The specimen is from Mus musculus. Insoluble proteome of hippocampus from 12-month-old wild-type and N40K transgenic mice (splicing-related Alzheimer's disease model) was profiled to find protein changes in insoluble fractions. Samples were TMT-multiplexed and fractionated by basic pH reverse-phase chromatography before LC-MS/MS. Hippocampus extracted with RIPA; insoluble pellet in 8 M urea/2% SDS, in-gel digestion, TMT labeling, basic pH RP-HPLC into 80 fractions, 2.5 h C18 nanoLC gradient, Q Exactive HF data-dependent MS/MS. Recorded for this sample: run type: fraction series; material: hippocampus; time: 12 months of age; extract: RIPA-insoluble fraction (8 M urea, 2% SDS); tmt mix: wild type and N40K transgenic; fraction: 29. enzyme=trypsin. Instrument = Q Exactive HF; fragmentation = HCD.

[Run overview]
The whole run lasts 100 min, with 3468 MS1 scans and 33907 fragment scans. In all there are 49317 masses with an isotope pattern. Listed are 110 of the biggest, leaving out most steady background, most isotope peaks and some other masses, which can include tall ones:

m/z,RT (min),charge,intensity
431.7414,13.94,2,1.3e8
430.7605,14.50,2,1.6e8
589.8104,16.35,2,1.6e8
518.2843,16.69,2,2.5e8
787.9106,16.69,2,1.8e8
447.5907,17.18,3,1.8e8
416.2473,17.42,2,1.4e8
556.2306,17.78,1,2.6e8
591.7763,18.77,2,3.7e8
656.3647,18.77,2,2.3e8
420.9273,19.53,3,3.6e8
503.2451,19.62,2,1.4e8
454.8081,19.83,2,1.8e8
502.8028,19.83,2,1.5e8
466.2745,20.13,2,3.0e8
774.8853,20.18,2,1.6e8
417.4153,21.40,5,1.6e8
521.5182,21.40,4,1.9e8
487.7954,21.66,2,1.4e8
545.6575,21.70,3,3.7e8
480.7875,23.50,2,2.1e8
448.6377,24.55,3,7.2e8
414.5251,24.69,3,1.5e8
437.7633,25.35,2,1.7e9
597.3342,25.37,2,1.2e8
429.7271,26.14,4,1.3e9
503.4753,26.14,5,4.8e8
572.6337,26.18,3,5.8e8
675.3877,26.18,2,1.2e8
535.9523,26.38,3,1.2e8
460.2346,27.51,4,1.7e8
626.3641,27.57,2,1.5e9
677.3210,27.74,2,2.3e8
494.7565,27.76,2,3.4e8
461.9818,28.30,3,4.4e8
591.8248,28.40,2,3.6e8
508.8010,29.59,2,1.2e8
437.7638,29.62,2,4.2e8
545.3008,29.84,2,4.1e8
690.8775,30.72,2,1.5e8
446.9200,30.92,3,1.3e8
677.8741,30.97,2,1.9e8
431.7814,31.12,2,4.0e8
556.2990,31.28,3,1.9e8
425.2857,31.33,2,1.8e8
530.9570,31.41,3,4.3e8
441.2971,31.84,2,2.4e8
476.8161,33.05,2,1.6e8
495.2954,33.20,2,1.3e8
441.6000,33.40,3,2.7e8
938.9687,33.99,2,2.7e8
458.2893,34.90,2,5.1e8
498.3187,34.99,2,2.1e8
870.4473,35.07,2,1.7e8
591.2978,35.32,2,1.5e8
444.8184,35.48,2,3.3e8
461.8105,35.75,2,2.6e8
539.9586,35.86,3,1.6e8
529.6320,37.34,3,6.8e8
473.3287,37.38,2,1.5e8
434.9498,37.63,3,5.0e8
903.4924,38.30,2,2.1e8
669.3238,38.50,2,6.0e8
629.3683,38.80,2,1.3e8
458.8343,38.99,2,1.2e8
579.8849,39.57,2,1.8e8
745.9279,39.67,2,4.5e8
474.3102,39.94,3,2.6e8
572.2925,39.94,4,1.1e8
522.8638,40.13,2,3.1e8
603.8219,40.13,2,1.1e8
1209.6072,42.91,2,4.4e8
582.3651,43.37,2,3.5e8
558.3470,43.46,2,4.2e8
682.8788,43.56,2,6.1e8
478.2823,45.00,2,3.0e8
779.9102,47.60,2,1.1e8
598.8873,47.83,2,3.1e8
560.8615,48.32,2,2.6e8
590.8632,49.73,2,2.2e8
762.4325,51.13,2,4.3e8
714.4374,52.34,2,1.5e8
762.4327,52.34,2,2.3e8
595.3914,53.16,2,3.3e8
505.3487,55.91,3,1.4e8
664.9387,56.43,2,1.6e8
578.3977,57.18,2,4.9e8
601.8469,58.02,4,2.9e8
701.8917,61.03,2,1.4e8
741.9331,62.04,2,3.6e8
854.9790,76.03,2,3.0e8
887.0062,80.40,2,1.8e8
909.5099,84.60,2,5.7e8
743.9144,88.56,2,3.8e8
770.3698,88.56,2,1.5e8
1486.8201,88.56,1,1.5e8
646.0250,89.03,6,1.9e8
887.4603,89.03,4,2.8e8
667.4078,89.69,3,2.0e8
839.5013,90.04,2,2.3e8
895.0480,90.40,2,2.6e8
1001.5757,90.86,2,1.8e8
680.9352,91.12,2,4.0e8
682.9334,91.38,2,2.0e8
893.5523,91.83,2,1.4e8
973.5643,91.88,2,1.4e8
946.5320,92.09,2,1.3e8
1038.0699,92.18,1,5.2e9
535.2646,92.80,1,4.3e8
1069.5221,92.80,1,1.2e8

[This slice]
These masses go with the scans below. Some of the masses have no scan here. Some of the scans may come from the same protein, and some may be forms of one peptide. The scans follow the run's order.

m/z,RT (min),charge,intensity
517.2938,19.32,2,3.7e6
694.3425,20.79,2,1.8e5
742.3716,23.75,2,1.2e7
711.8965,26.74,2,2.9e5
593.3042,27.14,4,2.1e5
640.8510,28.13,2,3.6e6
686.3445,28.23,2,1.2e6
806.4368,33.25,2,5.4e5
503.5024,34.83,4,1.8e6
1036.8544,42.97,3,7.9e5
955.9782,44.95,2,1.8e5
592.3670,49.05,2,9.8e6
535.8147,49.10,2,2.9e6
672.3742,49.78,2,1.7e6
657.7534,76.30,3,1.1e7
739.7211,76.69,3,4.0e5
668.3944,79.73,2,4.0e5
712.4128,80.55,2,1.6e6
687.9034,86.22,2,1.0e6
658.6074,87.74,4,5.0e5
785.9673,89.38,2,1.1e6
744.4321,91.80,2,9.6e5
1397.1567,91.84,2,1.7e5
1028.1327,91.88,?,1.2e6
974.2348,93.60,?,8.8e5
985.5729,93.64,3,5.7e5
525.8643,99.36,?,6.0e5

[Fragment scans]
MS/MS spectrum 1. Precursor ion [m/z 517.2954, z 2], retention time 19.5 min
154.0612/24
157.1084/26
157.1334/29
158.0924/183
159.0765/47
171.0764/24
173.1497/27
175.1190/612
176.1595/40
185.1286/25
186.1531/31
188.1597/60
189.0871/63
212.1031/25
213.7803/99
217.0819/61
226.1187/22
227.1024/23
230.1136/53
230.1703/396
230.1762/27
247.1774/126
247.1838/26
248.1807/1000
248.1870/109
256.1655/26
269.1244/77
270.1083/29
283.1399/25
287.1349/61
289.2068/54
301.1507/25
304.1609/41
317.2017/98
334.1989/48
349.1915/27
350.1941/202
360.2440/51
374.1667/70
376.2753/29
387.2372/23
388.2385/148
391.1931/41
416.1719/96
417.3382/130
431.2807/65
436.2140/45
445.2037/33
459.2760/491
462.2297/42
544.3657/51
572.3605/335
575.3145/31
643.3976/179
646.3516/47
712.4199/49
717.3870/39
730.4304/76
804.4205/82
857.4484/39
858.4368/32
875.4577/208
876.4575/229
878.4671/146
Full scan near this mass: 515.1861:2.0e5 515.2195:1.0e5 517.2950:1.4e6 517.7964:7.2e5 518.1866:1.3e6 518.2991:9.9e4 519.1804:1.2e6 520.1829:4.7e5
Annotation:
157.1084  y1-H2O
157.1334  AI-CO internal
158.0924  y1-NH3
159.0765  AS internal
175.1190  y1
185.1286  AI internal
189.0871  SE-CO internal
217.0819  SE internal
230.1703  whole tag
256.1655  AAI internal
287.1349  y2-NH3
289.2068  a1
304.1609  y2
317.2017  b1
350.1941  y7-H2O^2+
360.2440  a2
374.1667  y3-NH3
388.2385  b2
391.1931  y3
431.2807  a3
445.2037  y4-NH3
459.2760  b3
462.2297  y4
544.3657  a4
572.3605  b4
575.3145  y5
643.3976  b5
646.3516  y6
712.4199  b6-H2O
717.3870  y7
730.4304  b6
Best candidate: (+229.16)-SAAIASER (confidence 0.99)

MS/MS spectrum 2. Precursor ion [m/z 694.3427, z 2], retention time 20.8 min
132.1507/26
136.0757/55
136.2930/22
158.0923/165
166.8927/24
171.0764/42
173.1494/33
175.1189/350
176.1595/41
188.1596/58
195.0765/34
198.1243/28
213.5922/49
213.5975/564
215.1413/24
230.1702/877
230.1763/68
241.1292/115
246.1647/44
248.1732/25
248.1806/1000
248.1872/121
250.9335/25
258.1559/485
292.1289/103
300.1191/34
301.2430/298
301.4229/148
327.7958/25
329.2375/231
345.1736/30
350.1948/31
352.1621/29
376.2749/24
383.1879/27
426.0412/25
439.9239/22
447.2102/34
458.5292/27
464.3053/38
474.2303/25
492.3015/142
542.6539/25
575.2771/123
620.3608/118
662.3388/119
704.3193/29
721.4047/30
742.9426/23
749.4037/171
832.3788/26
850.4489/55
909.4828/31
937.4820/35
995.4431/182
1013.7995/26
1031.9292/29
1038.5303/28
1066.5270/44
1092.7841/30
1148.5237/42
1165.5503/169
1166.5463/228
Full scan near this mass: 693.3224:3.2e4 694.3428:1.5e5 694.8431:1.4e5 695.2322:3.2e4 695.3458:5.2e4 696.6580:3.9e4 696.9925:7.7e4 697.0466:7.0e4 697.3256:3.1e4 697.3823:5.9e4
Annotation:
136.0757  immonium Y
158.0923  y1-NH3
175.1189  y1
230.1702  whole tag
258.1559  y2-CH4SO
301.2430  a1
329.2375  b1
464.3053  a2
474.2303  y4-CH4SO
492.3015  b2
575.2771  y5-CH4SO
620.3608  b3
662.3388  precursor-CH4SO^2+
704.3193  y6-CH4SO
721.4047  a4
749.4037  b4
832.3788  y7-CH4SO
850.4489  b5
909.4828  a6
937.4820  b6
995.4431  y8-CH4SO
1038.5303  a7
1066.5270  b7
Best candidate: (+229.16)-VYQETSEM(+15.99)R (confidence 0.99)

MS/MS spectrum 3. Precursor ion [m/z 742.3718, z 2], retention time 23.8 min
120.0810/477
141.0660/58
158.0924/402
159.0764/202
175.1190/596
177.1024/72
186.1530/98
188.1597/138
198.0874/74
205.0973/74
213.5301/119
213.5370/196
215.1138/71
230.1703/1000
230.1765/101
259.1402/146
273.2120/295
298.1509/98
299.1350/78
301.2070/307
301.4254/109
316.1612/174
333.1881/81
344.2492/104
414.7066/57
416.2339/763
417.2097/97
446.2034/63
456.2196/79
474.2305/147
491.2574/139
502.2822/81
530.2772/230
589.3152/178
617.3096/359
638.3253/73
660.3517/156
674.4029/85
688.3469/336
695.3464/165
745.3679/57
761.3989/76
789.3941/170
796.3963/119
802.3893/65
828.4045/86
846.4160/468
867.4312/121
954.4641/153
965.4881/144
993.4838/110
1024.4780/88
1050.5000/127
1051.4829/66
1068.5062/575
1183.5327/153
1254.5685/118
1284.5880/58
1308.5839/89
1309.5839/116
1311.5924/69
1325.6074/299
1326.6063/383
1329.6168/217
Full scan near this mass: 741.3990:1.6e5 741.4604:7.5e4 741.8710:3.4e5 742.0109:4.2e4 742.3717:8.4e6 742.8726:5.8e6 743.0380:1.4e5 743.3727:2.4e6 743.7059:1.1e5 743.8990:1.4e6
Annotation:
120.0810  immonium F
141.0660  SA-H2O internal
158.0924  y1-NH3
159.0764  SA internal
175.1190  y1
177.1024  GF-CO internal
205.0973  GF internal
230.1703  whole tag
259.1402  y2-NH3
273.2120  a1
301.2070  b1
316.1612  y3-NH3
333.1881  y3
416.2339  b2
417.2097  y4-NH3
474.2305  y5-NH3
491.2574  y5
502.2822  a3
530.2772  b3
589.3152  a4
617.3096  b4
638.3253  y6
660.3517  a5
688.3469  b5
695.3464  y7
761.3989  a6
789.3941  b6
796.3963  y8
828.4045  b7-H2O
846.4160  b7
867.4312  y9
954.4641  y10
965.4881  a8
993.4838  b8
1050.5000  b9
1051.4829  y11-NH3
1068.5062  y11
1183.5327  y12
Best candidate: (+229.16)-ADNSATGFGTGTR (confidence 0.99)

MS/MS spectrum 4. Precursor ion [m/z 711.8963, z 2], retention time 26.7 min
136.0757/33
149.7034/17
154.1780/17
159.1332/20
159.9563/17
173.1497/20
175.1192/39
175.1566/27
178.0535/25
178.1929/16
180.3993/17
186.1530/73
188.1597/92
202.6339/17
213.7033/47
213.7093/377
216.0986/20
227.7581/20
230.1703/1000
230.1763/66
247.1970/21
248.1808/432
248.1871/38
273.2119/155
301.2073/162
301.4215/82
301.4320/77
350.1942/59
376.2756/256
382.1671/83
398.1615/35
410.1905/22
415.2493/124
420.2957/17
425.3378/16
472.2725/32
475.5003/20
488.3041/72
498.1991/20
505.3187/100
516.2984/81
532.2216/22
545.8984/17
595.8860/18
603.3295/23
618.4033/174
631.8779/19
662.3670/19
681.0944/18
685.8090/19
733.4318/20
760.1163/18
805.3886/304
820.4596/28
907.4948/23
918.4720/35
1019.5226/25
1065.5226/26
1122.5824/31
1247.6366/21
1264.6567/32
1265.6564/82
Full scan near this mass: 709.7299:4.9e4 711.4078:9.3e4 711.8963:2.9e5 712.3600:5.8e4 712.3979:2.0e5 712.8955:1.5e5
Annotation:
230.1703  whole tag
273.2119  a1
301.2073  b1
376.2756  y1
415.2493  b2
488.3041  a3
505.3187  y2
516.2984  b3
603.3295  b4
618.4033  y3
733.4318  y4
805.3886  b6
820.4596  y5
907.4948  y6
918.4720  b7
1122.5824  y8
Best candidate: (+229.16)-ANTSSDLEK(+229.16) (confidence 0.99)

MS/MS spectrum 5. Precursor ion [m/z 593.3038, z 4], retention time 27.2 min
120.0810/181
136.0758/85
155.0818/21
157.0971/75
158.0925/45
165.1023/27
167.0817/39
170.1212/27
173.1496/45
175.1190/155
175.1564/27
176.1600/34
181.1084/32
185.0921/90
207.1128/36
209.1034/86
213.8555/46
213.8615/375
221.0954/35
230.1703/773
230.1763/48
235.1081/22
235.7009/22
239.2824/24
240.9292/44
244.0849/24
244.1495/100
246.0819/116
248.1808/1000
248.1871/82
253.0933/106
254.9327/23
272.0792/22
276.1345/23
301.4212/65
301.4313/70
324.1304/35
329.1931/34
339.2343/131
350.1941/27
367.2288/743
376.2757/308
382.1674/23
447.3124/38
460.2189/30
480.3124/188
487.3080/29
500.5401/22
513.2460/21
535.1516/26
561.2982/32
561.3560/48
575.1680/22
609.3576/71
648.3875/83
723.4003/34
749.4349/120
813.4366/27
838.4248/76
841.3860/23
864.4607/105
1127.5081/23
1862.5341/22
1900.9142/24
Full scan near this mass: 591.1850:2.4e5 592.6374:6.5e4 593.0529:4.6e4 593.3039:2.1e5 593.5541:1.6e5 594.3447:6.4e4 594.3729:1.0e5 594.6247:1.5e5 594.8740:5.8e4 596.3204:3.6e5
Annotation:
120.0810  immonium F
230.1703  whole tag
324.1304  AHD internal
339.2343  a1
367.2288  b1
376.2757  y1
460.2189  PSFQ internal
480.3124  b2
487.3080  y2-NH3
561.3560  y3
609.3576  b3
648.3875  y4
723.4003  b4
749.4349  y5
838.4248  b5
864.4607  y6
Best candidate: (+229.16)-HLENDPSFQAHDTSGQK(+229.16) with an M+1 precursor (confidence 0.98)

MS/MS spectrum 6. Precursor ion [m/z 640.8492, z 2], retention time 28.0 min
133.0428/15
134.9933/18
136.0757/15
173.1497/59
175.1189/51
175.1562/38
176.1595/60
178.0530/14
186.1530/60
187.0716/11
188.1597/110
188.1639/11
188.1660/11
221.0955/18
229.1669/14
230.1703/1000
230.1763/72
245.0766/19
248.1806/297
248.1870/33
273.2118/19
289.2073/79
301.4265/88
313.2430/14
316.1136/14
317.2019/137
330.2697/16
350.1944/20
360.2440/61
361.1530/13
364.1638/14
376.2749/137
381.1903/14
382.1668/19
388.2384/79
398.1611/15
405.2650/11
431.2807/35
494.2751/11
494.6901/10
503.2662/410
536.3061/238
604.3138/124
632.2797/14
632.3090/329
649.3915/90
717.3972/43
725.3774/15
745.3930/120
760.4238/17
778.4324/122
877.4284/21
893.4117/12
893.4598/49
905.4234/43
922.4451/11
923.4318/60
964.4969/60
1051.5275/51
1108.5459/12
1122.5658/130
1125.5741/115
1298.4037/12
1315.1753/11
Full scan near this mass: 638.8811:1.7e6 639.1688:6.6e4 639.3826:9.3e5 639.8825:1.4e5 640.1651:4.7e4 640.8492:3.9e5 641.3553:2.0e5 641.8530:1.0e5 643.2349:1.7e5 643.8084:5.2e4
Annotation:
133.0428  immonium C(cam)
187.0716  AD internal
230.1703  whole tag
245.0766  DE internal
289.2073  a1
316.1136  ADE internal
317.2019  b1
360.2440  a2
376.2749  y1
388.2384  b2
503.2662  b3
536.3061  y2
604.3138  a4
632.3090  b4
649.3915  y3
717.3972  a5
745.3930  b5
760.4238  y4-H2O
778.4324  y4
877.4284  a6
893.4598  y5
905.4234  b6
964.4969  y6
Best candidate: (+229.16)-SADEIC(+57.02)K(+229.16) (confidence 0.99)

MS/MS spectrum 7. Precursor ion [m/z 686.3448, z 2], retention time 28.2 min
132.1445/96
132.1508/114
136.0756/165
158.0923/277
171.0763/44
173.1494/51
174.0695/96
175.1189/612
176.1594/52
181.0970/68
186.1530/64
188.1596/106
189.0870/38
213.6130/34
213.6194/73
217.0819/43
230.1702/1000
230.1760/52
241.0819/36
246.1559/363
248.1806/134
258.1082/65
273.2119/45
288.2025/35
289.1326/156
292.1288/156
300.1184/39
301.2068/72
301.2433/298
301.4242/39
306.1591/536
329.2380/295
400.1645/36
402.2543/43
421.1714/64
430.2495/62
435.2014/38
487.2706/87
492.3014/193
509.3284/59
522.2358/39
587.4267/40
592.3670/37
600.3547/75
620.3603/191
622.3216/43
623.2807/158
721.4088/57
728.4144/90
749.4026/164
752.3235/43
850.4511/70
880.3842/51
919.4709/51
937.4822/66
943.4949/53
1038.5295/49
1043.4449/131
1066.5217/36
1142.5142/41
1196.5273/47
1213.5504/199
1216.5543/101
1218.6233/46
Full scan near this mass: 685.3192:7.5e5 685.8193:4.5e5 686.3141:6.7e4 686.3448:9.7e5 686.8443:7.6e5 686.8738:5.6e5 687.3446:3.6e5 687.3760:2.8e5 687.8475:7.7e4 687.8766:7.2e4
Relative to scan 2, the neutral mass is about 16.00 Da lighter. Recurring here: that scan's b1, b2, b3, b4, b5, b6, b7 and y1.
Annotation:
136.0756  immonium Y
158.0923  y1-NH3
171.0763  TS-H2O internal
175.1189  y1
189.0870  TS internal
217.0819  SE internal
230.1702  whole tag
258.1082  QE internal
289.1326  y2-NH3
292.1288  YQ internal
301.2433  a1
306.1591  y2
329.2380  b1
421.1714  YQE internal
435.2014  y3
492.3014  b2
522.2358  y4
592.3670  a3
620.3603  b3
623.2807  y5
721.4088  a4
749.4026  b4
752.3235  y6
850.4511  b5
880.3842  y7
919.4709  b6-H2O
937.4822  b6
1038.5295  a7
1043.4449  y8
1066.5217  b7
Best candidate: (+229.16)-VYQETSEMR (confidence 0.99)
Likely also present: (+229.16)-AEGLQVGQDAR [z=2] - y2 246.1559, b2 430.2495, b3 487.2706, b4 600.3547, b5 728.4144, y9 943.4949

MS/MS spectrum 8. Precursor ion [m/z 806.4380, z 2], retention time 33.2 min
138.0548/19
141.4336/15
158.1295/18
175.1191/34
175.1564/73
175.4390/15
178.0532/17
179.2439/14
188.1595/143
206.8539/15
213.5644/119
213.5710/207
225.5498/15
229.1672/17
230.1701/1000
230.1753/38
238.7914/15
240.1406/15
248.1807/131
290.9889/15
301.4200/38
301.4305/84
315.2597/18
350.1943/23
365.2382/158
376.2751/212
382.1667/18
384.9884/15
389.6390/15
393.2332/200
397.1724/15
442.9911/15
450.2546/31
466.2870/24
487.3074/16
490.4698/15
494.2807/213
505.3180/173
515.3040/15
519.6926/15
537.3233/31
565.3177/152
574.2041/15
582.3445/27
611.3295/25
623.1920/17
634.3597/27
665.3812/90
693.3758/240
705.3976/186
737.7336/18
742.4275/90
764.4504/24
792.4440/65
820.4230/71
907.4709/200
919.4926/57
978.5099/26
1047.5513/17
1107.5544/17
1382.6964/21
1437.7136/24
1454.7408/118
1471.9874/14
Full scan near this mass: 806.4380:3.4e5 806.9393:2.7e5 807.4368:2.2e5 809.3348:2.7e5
Annotation:
230.1701  whole tag
376.2751  y1
487.3074  y2-H2O
505.3180  y2
634.3597  y3
764.4504  a6
792.4440  b6
820.4230  y5
978.5099  b8
1107.5544  b9
Best candidate: (+229.16)-APAEPPEGEEK(+229.16) (confidence 0.50)

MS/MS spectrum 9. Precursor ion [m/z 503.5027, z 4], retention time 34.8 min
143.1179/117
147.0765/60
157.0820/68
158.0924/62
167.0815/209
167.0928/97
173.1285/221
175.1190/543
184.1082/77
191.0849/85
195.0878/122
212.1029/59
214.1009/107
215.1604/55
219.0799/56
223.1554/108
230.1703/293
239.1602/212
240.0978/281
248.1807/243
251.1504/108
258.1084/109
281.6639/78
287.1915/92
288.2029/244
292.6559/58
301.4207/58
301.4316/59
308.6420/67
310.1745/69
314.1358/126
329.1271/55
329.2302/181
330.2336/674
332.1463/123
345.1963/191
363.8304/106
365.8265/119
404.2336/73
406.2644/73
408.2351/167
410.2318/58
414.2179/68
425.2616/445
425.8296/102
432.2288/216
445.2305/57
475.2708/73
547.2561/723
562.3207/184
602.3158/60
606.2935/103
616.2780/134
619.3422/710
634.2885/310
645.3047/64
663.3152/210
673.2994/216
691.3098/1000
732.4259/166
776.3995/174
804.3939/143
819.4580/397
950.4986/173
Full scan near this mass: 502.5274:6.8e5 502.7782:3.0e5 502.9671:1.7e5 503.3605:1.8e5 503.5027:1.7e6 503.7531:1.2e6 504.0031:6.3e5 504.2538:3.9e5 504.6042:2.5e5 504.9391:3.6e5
Annotation:
158.0924  y1-NH3
167.0928  GH-CO internal
175.1190  y1
191.0849  MS-CO internal
195.0878  GH internal
219.0799  MS internal
223.1554  HI-CO internal
230.1703  whole tag
240.0978  EQ-H2O internal
251.1504  HI internal
258.1084  EQ internal
281.6639  y4^2+
288.2029  y2
310.1745  y5^2+
332.1463  GHH internal
345.1963  b1
404.2336  a2
408.2351  y3-NH3
410.2318  y7^2+
414.2179  b2-H2O
425.2616  y3
432.2288  b2
445.2305  IGHH internal
547.2561  b3
562.3207  y4
602.3158  y5-NH3
606.2935  a4
616.2780  b4-H2O
619.3422  y5
634.2885  b4
663.3152  a5
673.2994  b5-H2O
691.3098  b5
732.4259  y6
776.3995  a6
804.3939  b6
819.4580  y7
950.4986  y8
Best candidate: (+229.16)-DSDSGLEQMSIGHHIR (confidence 0.99)

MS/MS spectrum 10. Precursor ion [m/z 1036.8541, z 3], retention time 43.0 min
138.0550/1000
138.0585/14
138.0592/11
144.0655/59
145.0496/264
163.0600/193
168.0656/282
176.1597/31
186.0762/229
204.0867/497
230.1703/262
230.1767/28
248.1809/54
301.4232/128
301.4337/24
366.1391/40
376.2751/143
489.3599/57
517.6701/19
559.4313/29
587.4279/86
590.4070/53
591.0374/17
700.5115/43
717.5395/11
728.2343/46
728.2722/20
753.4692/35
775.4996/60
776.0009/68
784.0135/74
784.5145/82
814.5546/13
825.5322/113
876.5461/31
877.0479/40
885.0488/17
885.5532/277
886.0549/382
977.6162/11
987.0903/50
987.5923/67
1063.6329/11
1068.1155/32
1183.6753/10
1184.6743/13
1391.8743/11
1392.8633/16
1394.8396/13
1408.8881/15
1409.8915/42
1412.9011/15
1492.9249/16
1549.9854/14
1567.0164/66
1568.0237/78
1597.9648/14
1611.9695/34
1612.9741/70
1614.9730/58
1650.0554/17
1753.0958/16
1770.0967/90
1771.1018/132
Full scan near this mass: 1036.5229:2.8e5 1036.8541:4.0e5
Annotation:
138.0550  oxonium HexNAc fragment
144.0655  oxonium HexNAc fragment
168.0656  oxonium HexNAc-2H2O
186.0762  oxonium HexNAc-H2O
204.0867  oxonium HexNAc
230.1703  whole tag
366.1391  oxonium HexHexNAc
376.2751  y1
489.3599  y2
559.4313  a1
587.4279  b1
590.4070  y3
700.5115  b2
753.4692  y4
784.0135  Y0^2+
784.5145  Y0^2+ 13C
814.5546  b3
885.5532  Y1^2+
886.0549  Y1^2+ 13C
977.6162  b4
987.0903  Y2^2+
987.5923  Y2^2+ 13C
1068.1155  Y3^2+
1567.0164  Y0
1568.0237  Y0 13C
1770.0967  Y1
1771.1018  Y1 13C
Best candidate: (+229.16)-K(+229.16)LN(+1540.53)YTLK(+229.16) with an M+1 precursor (confidence 0.90)

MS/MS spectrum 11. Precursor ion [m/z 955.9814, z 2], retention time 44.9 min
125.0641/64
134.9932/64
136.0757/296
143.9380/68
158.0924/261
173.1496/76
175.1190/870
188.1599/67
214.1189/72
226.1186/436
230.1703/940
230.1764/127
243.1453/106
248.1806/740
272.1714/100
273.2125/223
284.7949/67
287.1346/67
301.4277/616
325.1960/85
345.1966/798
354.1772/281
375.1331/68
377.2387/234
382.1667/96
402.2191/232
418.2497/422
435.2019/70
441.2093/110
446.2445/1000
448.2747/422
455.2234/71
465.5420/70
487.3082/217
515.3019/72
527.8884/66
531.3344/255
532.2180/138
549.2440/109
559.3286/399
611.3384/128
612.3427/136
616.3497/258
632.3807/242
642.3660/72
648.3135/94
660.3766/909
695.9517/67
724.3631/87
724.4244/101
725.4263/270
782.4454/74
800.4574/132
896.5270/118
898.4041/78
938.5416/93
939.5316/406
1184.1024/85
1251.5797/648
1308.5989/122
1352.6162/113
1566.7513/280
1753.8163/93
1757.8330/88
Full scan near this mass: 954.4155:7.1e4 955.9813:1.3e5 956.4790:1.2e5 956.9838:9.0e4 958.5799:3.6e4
Annotation:
136.0757  immonium Y
158.0924  y1-NH3
175.1190  y1
214.1189  VN internal
226.1186  PQ internal
230.1703  whole tag
287.1346  y2-NH3
345.1966  b1
354.1772  PQQ internal
375.1331  NME internal
418.2497  a2
435.2019  y3
441.2093  PQQS internal
446.2445  b2
455.2234  TPQQ internal
531.3344  a3
532.2180  y4-NH3
549.2440  y4
559.3286  b3
632.3807  a4
642.3660  b4-H2O
648.3135  y5
660.3766  b4
898.4041  y7
1251.5797  y10
1352.6162  y11
1566.7513  y13
Best candidate: (+229.16)-DTITPQQSYVNMER (confidence 0.99)

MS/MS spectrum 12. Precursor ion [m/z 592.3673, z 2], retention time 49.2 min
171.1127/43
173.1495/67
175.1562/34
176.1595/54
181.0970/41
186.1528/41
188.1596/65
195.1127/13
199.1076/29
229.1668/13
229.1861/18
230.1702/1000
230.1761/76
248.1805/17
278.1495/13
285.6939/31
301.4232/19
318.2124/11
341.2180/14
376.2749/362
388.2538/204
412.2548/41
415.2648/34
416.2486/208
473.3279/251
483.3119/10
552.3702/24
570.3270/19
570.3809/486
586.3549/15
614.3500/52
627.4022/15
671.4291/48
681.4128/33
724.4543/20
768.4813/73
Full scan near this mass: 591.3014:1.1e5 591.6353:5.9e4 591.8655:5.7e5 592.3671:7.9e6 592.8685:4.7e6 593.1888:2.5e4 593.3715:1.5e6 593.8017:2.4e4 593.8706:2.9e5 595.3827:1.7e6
Annotation:
230.1702  whole tag
376.2749  y1
473.3279  y2
552.3702  y3-H2O
570.3809  y3
586.3549  a4
614.3500  b4
627.4022  y4
724.4543  y5
Best candidate: (+229.16)-MVPGPPK(+229.16) (confidence 0.98)

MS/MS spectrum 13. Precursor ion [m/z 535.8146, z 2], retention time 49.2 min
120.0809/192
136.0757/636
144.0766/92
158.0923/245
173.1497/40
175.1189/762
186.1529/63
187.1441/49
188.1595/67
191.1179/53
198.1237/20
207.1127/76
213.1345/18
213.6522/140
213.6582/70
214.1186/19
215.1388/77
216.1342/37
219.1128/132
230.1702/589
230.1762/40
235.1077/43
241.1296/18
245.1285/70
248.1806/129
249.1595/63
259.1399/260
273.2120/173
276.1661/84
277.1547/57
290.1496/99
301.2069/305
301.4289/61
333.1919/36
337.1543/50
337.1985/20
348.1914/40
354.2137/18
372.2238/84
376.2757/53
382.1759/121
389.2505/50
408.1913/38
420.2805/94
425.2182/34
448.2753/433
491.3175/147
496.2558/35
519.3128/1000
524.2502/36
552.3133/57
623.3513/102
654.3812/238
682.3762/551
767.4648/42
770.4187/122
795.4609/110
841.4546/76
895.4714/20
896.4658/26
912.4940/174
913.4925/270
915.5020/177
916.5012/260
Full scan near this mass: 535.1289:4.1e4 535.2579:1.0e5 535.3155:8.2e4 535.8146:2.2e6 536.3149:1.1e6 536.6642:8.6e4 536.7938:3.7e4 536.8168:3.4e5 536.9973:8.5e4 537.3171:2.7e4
Annotation:
120.0809  immonium F
136.0757  immonium Y
158.0923  y1-NH3
175.1189  y1
187.1441  LT-CO internal
191.1179  FA-CO internal
207.1127  AY-CO internal
215.1388  LT internal
219.1128  FA internal
230.1702  whole tag
235.1077  AY internal
249.1595  YL-CO internal
259.1399  y2-NH3
273.2120  a1
276.1661  y2
277.1547  YL internal
301.2069  b1
348.1914  AYL internal
372.2238  y3-NH3
382.1759  FAY internal
389.2505  y3
420.2805  a2
448.2753  b2
491.3175  a3
519.3128  b3
552.3133  y4
623.3513  y5
654.3812  a4
682.3762  b4
767.4648  a5
770.4187  y6
795.4609  b5
Best candidate: (+229.16)-AFAYLTR (confidence 0.99)

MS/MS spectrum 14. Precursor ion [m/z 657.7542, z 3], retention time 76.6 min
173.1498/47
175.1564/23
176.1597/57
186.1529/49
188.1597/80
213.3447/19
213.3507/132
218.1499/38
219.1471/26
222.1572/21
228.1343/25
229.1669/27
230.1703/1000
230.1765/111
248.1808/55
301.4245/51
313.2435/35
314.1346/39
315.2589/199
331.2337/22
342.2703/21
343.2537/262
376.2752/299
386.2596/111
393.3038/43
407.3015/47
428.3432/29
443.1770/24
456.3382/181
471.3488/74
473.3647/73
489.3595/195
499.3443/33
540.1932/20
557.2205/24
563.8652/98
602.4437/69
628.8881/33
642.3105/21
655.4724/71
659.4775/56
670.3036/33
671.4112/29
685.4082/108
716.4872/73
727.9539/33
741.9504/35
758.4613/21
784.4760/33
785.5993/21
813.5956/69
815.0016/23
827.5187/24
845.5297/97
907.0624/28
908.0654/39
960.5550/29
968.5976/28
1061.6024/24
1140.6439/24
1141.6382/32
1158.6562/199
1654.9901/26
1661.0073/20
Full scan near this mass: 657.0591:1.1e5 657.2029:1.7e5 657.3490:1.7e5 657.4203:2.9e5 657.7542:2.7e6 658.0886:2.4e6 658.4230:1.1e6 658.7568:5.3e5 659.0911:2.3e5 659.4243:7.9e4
Annotation:
228.1343  NL internal
230.1703  whole tag
314.1346  PTD internal
315.2589  a1
343.2537  b1
376.2752  y1
407.3015  b3^2+
428.3432  a2
443.1770  PTDE internal
456.3382  b2
471.3488  y2-H2O
489.3595  y2
557.2205  PTDEN internal
563.8652  b6^2+
602.4437  y3
670.3036  PTDENL internal
685.4082  b8^2+
716.4872  y4
741.9504  b9^2+
758.4613  y9^2+
785.5993  a3
813.5956  b3
815.0016  y10^2+
827.5187  y5-H2O
845.5297  y5
960.5550  y6
1061.6024  y7
1140.6439  y8-H2O
1141.6382  y8-NH3
1158.6562  y8
Best candidate: (+229.16)-ILK(+229.16)PTDENLLK(+229.16) (confidence 0.99)

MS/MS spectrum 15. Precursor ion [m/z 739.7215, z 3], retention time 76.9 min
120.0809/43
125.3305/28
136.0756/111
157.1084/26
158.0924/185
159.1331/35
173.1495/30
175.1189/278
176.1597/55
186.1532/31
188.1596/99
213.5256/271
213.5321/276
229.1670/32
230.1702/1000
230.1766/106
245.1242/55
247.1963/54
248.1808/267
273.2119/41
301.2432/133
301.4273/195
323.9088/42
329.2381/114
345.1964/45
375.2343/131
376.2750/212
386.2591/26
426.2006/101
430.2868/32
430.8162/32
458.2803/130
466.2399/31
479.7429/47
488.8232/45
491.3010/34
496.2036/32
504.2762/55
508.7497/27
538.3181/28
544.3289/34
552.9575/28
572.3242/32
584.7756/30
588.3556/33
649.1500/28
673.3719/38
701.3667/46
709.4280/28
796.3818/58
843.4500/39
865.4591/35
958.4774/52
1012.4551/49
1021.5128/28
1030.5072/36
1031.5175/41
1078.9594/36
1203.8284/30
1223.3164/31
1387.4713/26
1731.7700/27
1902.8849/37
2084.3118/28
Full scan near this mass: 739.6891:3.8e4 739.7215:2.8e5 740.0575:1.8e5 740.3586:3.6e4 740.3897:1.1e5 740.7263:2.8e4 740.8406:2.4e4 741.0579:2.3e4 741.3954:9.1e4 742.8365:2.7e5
Annotation:
120.0809  immonium F
136.0756  immonium Y
157.1084  y1-H2O
158.0924  y1-NH3
175.1189  y1
230.1702  whole tag
245.1242  y2-NH3
301.2432  a1
329.2381  b1
375.2343  y3
430.2868  a2
458.2803  b2
504.2762  y4
544.3289  a3
572.3242  b3
673.3719  a4
701.3667  b4
796.3818  y6
1012.4551  y8
Best candidate: (+229.16)-VENEFK(+229.16)SEYEELSR (confidence 0.99)

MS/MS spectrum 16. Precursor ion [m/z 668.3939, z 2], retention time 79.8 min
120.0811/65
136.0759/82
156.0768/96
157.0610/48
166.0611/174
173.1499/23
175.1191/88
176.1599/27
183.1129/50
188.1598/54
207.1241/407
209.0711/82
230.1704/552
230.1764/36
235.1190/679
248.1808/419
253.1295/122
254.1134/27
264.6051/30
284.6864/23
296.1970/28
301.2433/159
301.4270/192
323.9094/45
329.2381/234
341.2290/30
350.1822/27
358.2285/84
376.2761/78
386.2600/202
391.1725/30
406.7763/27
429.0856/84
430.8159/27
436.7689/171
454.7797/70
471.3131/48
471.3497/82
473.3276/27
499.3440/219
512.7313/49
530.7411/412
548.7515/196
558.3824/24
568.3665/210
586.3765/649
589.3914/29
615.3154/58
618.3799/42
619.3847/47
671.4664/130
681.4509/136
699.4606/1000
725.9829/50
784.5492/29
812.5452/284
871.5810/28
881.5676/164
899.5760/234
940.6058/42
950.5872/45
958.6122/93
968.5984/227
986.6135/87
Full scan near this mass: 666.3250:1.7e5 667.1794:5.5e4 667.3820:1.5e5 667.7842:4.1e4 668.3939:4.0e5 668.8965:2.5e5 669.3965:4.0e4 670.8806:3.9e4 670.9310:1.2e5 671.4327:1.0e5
Annotation:
230.1704  whole tag
235.1190  y2-H2O
253.1295  y2
301.2433  a1
329.2381  b1
350.1822  y3
386.2600  b2
471.3497  a3
499.3440  b3
558.3824  a4
568.3665  b4-H2O
586.3765  b4
671.4664  a5
681.4509  b5-H2O
699.4606  b5
784.5492  a6
812.5452  b6
871.5810  a7
881.5676  b7-H2O
899.5760  b7
958.6122  a8
968.5984  b8-H2O
986.6135  b8
Best candidate: (+229.16)-VGISLLSSPHP (confidence 0.99)

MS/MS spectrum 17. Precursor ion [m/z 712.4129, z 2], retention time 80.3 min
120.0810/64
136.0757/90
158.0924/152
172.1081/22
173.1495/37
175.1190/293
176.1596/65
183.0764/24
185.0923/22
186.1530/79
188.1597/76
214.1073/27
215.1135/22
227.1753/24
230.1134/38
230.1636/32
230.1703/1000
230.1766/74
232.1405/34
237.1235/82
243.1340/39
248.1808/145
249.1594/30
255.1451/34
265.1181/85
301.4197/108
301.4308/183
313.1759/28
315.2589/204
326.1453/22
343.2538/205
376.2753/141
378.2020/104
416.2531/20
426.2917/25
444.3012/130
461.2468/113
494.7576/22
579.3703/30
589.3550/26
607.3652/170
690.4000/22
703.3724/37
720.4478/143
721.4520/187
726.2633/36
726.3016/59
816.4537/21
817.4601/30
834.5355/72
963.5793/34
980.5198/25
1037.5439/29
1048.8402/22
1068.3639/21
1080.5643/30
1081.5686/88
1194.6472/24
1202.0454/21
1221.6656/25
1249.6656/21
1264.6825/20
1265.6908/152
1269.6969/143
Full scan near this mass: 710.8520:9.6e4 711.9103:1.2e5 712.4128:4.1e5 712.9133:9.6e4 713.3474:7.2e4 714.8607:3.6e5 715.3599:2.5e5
Annotation:
136.0757  immonium Y
158.0924  y1-NH3
175.1190  y1
215.1135  y2-NH3
230.1703  whole tag
232.1405  y2
315.2589  a1
343.2538  b1
378.2020  TYL internal
426.2917  b2-H2O
444.3012  b2
461.2468  y4
579.3703  a3
589.3550  b3-H2O
607.3652  b3
703.3724  y6
720.4478  b4
721.4520  b4 13C
816.4537  y7
817.4601  y7 13C
1080.5643  y9
1081.5686  y9 13C
Best candidate: (+229.16)-LTYLLETQGR with an M+1 precursor (confidence 0.99)

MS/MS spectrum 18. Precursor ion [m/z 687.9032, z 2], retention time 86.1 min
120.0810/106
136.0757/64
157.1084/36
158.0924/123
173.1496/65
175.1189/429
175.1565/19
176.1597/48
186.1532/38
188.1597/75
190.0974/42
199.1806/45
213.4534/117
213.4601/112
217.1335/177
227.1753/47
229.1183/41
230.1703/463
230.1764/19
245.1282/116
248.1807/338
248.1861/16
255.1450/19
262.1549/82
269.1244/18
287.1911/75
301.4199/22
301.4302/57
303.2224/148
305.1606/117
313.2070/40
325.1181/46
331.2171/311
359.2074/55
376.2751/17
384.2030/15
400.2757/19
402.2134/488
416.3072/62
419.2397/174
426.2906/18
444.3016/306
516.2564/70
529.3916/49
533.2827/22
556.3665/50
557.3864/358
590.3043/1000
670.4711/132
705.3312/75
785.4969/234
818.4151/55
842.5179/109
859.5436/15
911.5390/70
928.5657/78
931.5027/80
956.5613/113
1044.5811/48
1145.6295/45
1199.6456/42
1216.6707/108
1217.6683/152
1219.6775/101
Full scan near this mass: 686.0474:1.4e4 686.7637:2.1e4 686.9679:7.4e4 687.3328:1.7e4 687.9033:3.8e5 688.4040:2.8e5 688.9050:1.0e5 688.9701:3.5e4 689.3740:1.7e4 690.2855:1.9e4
Annotation:
120.0810  immonium F
157.1084  y1-H2O
158.0924  y1-NH3
175.1189  y1
199.1806  LL-CO internal
217.1335  PF-CO internal
227.1753  LL internal
229.1183  LD internal
230.1703  whole tag
245.1282  PF internal
269.1244  GNP internal
303.2224  a1
305.1606  y2-NH3
331.2171  b1
402.2134  y3-NH3
416.3072  a2
419.2397  y3
426.2906  b2-H2O
444.3016  b2
516.2564  y4-NH3
529.3916  a3
533.2827  y4
557.3864  b3
590.3043  y5
670.4711  b4
705.3312  y6
785.4969  b5
818.4151  y7
842.5179  b6
928.5657  a7
931.5027  y8
956.5613  b7
1044.5811  y9
Best candidate: (+229.16)-TLLLDGNPFR (confidence 0.99)

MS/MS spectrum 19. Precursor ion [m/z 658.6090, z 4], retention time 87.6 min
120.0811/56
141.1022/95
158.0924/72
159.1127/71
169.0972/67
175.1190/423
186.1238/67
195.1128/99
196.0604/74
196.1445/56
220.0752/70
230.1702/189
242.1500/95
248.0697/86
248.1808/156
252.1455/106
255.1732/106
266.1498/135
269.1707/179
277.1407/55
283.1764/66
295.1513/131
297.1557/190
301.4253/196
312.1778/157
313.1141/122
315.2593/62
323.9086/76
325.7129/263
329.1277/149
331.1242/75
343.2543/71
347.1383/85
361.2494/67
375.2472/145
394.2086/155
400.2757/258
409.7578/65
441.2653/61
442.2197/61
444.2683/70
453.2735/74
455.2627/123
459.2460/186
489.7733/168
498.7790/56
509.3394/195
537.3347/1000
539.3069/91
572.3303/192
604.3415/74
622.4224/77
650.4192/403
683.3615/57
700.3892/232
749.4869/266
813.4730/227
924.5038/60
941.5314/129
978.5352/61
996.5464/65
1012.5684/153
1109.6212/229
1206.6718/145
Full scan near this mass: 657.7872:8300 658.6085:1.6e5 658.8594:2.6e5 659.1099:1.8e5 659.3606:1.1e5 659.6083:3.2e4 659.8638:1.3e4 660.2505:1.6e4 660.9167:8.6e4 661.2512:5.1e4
Annotation:
120.0811  immonium F
141.1022  PA-CO internal
158.0924  y1-NH3
169.0972  PA internal
175.1190  y1
195.1128  PP internal
220.0752  C(+57.02)S-CO internal
230.1702  whole tag
242.1500  QL internal
248.0697  C(+57.02)S internal
266.1498  PPA internal
269.1707  b3^2+
295.1513  y2-NH3
297.1557  PAQ internal
312.1778  y2
313.1141  QSD-H2O internal
315.2593  a1
325.7129  b4^2+
329.1277  VC(+57.02)S-H2O internal
331.1242  QSD internal
343.2543  b1
347.1383  VC(+57.02)S internal
375.2472  b5^2+
394.2086  PPAQ internal
400.2757  b2
442.2197  y3-NH3
455.2627  b6^2+
459.2460  y3
489.7733  b7-H2O^2+
498.7790  b7^2+
509.3394  a3
537.3347  b3
539.3069  b8-H2O^2+
572.3303  y4
622.4224  a4
650.4192  b4
683.3615  y5-NH3
700.3892  y5
749.4869  b5
813.4730  y6
924.5038  y7-NH3
941.5314  y7
978.5352  b7-H2O
996.5464  b7
1012.5684  y8
1109.6212  y9
1206.6718  y10
Best candidate: (+229.16)-LGHLVC(+57.02)SVQSDPPAQLQLFHR (confidence 0.99)

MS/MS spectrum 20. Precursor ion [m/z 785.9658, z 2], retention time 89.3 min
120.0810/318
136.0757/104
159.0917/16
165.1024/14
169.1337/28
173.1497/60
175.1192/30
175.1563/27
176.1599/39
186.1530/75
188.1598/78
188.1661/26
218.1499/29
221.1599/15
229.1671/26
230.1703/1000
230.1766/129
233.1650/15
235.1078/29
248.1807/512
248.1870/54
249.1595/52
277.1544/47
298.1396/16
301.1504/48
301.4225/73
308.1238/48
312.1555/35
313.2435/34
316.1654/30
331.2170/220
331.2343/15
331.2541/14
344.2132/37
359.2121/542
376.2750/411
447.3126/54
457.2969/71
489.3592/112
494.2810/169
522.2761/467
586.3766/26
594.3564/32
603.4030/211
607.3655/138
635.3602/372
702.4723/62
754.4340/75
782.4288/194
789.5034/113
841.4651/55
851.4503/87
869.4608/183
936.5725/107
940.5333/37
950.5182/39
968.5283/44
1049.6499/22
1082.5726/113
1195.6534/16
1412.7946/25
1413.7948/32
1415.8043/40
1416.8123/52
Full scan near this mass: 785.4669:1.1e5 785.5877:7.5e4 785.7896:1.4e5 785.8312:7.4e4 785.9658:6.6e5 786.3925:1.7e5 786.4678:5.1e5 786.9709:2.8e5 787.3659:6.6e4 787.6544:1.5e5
Annotation:
120.0810  immonium F
136.0757  immonium Y
230.1703  whole tag
235.1078  FS internal
249.1595  YL-CO internal
277.1544  YL internal
301.1504  SVN internal
331.2170  a1
359.2121  b1
376.2750  y1
489.3592  y2
494.2810  a2
522.2761  b2
586.3766  y3-NH3
603.4030  y3
607.3655  a3
635.3602  b3
702.4723  y4
754.4340  a4
782.4288  b4
789.5034  y5
841.4651  a5
851.4503  b5-H2O
869.4608  b5
936.5725  y6
940.5333  a6
950.5182  b6-H2O
968.5283  b6
1049.6499  y7
1082.5726  b7
1195.6534  b8
Best candidate: (+229.16)-EYLFSVNIK(+229.16) (confidence 0.99)

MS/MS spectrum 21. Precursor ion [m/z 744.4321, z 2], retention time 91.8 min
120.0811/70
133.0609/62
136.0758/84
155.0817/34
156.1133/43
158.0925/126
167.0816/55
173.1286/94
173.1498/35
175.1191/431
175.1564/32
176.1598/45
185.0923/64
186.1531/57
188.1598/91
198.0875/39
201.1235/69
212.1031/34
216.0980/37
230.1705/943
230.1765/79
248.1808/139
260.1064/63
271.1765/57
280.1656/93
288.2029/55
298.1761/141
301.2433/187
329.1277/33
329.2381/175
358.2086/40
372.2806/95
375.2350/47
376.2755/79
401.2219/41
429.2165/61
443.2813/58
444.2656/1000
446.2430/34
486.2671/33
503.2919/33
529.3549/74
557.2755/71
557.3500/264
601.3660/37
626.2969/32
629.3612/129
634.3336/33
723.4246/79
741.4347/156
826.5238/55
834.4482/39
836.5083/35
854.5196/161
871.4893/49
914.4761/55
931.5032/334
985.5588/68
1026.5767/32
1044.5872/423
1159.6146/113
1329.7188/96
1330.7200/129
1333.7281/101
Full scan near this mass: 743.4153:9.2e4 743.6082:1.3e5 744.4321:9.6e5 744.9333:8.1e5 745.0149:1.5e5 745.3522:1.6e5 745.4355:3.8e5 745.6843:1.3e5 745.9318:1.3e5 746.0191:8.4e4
Annotation:
158.0925  y1-NH3
167.0816  PS-H2O internal
173.1286  SL-CO internal
175.1191  y1
185.0923  PS internal
198.0875  QS-H2O internal
201.1235  SL internal
216.0980  QS internal
230.1705  whole tag
260.1064  MQ internal
271.1765  y2-NH3
280.1656  IPS-H2O internal
288.2029  y2
298.1761  IPS internal
301.2433  a1
329.2381  b1
358.2086  y3-NH3
375.2350  y3
429.2165  PSLM internal
444.2656  b2
486.2671  y4-NH3
503.2919  y4
529.3549  a3
557.2755  PSLMQ internal
557.3500  b3
634.3336  y5
723.4246  b5-H2O
741.4347  b5
826.5238  a6
834.4482  y7
836.5083  b6-H2O
854.5196  b6
914.4761  y8-NH3
931.5032  y8
985.5588  b7
1026.5767  y9-H2O
1044.5872  y9
1159.6146  y10
Best candidate: (+229.16)-VDIPSLMQSIR (confidence 0.90)

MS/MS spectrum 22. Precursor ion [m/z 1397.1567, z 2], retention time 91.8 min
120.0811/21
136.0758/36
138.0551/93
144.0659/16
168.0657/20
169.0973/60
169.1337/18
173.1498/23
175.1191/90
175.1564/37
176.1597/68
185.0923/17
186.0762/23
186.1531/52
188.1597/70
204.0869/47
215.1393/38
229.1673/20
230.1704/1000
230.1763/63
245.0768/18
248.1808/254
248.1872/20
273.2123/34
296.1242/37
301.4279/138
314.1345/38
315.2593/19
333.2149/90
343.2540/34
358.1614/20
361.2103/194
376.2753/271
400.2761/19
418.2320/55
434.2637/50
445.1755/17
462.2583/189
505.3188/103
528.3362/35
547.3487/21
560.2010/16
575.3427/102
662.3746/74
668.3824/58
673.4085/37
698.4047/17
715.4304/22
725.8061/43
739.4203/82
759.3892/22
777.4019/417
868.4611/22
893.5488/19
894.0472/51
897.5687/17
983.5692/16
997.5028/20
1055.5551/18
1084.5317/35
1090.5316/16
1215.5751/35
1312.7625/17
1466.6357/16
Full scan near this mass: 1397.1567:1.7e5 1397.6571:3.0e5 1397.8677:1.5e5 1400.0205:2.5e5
Annotation:
136.0758  immonium Y
230.1704  whole tag
296.1242  PSE-H2O internal
314.1345  PSE internal
333.2149  a1
358.1614  DEL internal
361.2103  b1
376.2753  y1
434.2637  a2
445.1755  PSEM internal
462.2583  b2
505.3188  y2
547.3487  a3
560.2010  PSEMD internal
575.3427  b3
662.3746  b4
668.3824  y3
739.4203  y4
759.3892  b5-H2O
777.4019  b5
868.4611  y5
997.5028  y6
1084.5317  y7
1090.5316  b8
1215.5751  y8
Best candidate: (+229.16)-MTLSDPSEMDELMSEEAYEK(+229.16) (confidence 0.99)

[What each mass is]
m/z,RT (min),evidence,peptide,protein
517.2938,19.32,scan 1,(+229.16)-SAAIASER,Trpc4
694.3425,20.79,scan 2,(+229.16)-VYQETSEM(+15.99)R,Mlf2
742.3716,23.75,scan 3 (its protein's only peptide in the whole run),(+229.16)-ADNSATGFGTGTR,Anpep (rests on one peptide)
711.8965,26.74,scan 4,(+229.16)-ANTSSDLEK(+229.16),Ranbp2
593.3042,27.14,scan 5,(+229.16)-HLENDPSFQAHDTSGQK(+229.16) with an M+1 precursor,Ranbp2
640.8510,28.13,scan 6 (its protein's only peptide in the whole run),(+229.16)-SADEIC(+57.02)K(+229.16),Fmnl2 (rests on one peptide)
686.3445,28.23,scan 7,(+229.16)-VYQETSEMR,Mlf2
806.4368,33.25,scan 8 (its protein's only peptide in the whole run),(+229.16)-APAEPPEGEEK(+229.16) (only a guess),"Chd4, if the peptide is right (rests on one peptide)"
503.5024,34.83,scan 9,(+229.16)-DSDSGLEQMSIGHHIR,Mlf2
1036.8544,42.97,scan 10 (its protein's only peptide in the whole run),(+229.16)-K(+229.16)LN(+1540.53)YTLK(+229.16) with an M+1 precursor,Anpep (rests on one peptide)
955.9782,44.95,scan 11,(+229.16)-DTITPQQSYVNMER,Pals2
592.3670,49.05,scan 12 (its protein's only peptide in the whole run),(+229.16)-MVPGPPK(+229.16),Uncharacterized protein (Q3UUS7) (rests on one peptide)
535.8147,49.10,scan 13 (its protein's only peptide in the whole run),(+229.16)-AFAYLTR,Epm2aip1 (rests on one peptide)
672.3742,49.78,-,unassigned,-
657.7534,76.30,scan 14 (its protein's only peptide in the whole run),(+229.16)-ILK(+229.16)PTDENLLK(+229.16),Mrpl15 (rests on one peptide)
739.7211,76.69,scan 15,(+229.16)-VENEFK(+229.16)SEYEELSR,Trpc4
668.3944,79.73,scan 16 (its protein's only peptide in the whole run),(+229.16)-VGISLLSSPHP,Tmem14c (rests on one peptide)
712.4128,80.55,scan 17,(+229.16)-LTYLLETQGR with an M+1 precursor,Siglec1
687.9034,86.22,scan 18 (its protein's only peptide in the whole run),(+229.16)-TLLLDGNPFR,Lrrc40 (rests on one peptide)
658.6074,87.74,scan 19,(+229.16)-LGHLVC(+57.02)SVQSDPPAQLQLFHR,Siglec1
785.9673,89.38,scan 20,(+229.16)-EYLFSVNIK(+229.16),Cmtr1
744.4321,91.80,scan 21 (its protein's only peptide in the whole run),(+229.16)-VDIPSLMQSIR,Pomgnt2 (rests on one peptide)
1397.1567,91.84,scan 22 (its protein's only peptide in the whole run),(+229.16)-MTLSDPSEMDELMSEEAYEK(+229.16),Gcsh (rests on one peptide)
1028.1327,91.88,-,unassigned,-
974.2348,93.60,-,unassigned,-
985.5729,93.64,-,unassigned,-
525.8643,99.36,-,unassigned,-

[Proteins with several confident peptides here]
- Scans 1 and 15: 2 peptides of Short transient receptor potential channel 4 (Trpc4, Q9QUQ5). These scans cover residues 233-246 and 803-810 of its 974 residues.
- Scans 2, 7 and 9: 2 peptides of Myeloid leukemia factor 2 (Mlf2, Q99KX1). These scans cover residues 119-127 and 142-157 of its 247 residues.
- Scans 3 and 10: 2 peptides of Aminopeptidase N (Anpep, P97449). These scans cover residues 126-132 and 922-934 of its 966 residues.
- Scans 4 and 5: 2 peptides of E3 SUMO-protein ligase RanBP2 (Ranbp2, Q9ERU9). These scans cover residues 1752-1768 and 1827-1835 of its 3053 residues.
- Scans 17 and 19: 2 peptides of Sialoadhesin (Siglec1, Q62230). These scans cover residues 996-1016 and 1173-1182 of its 1695 residues.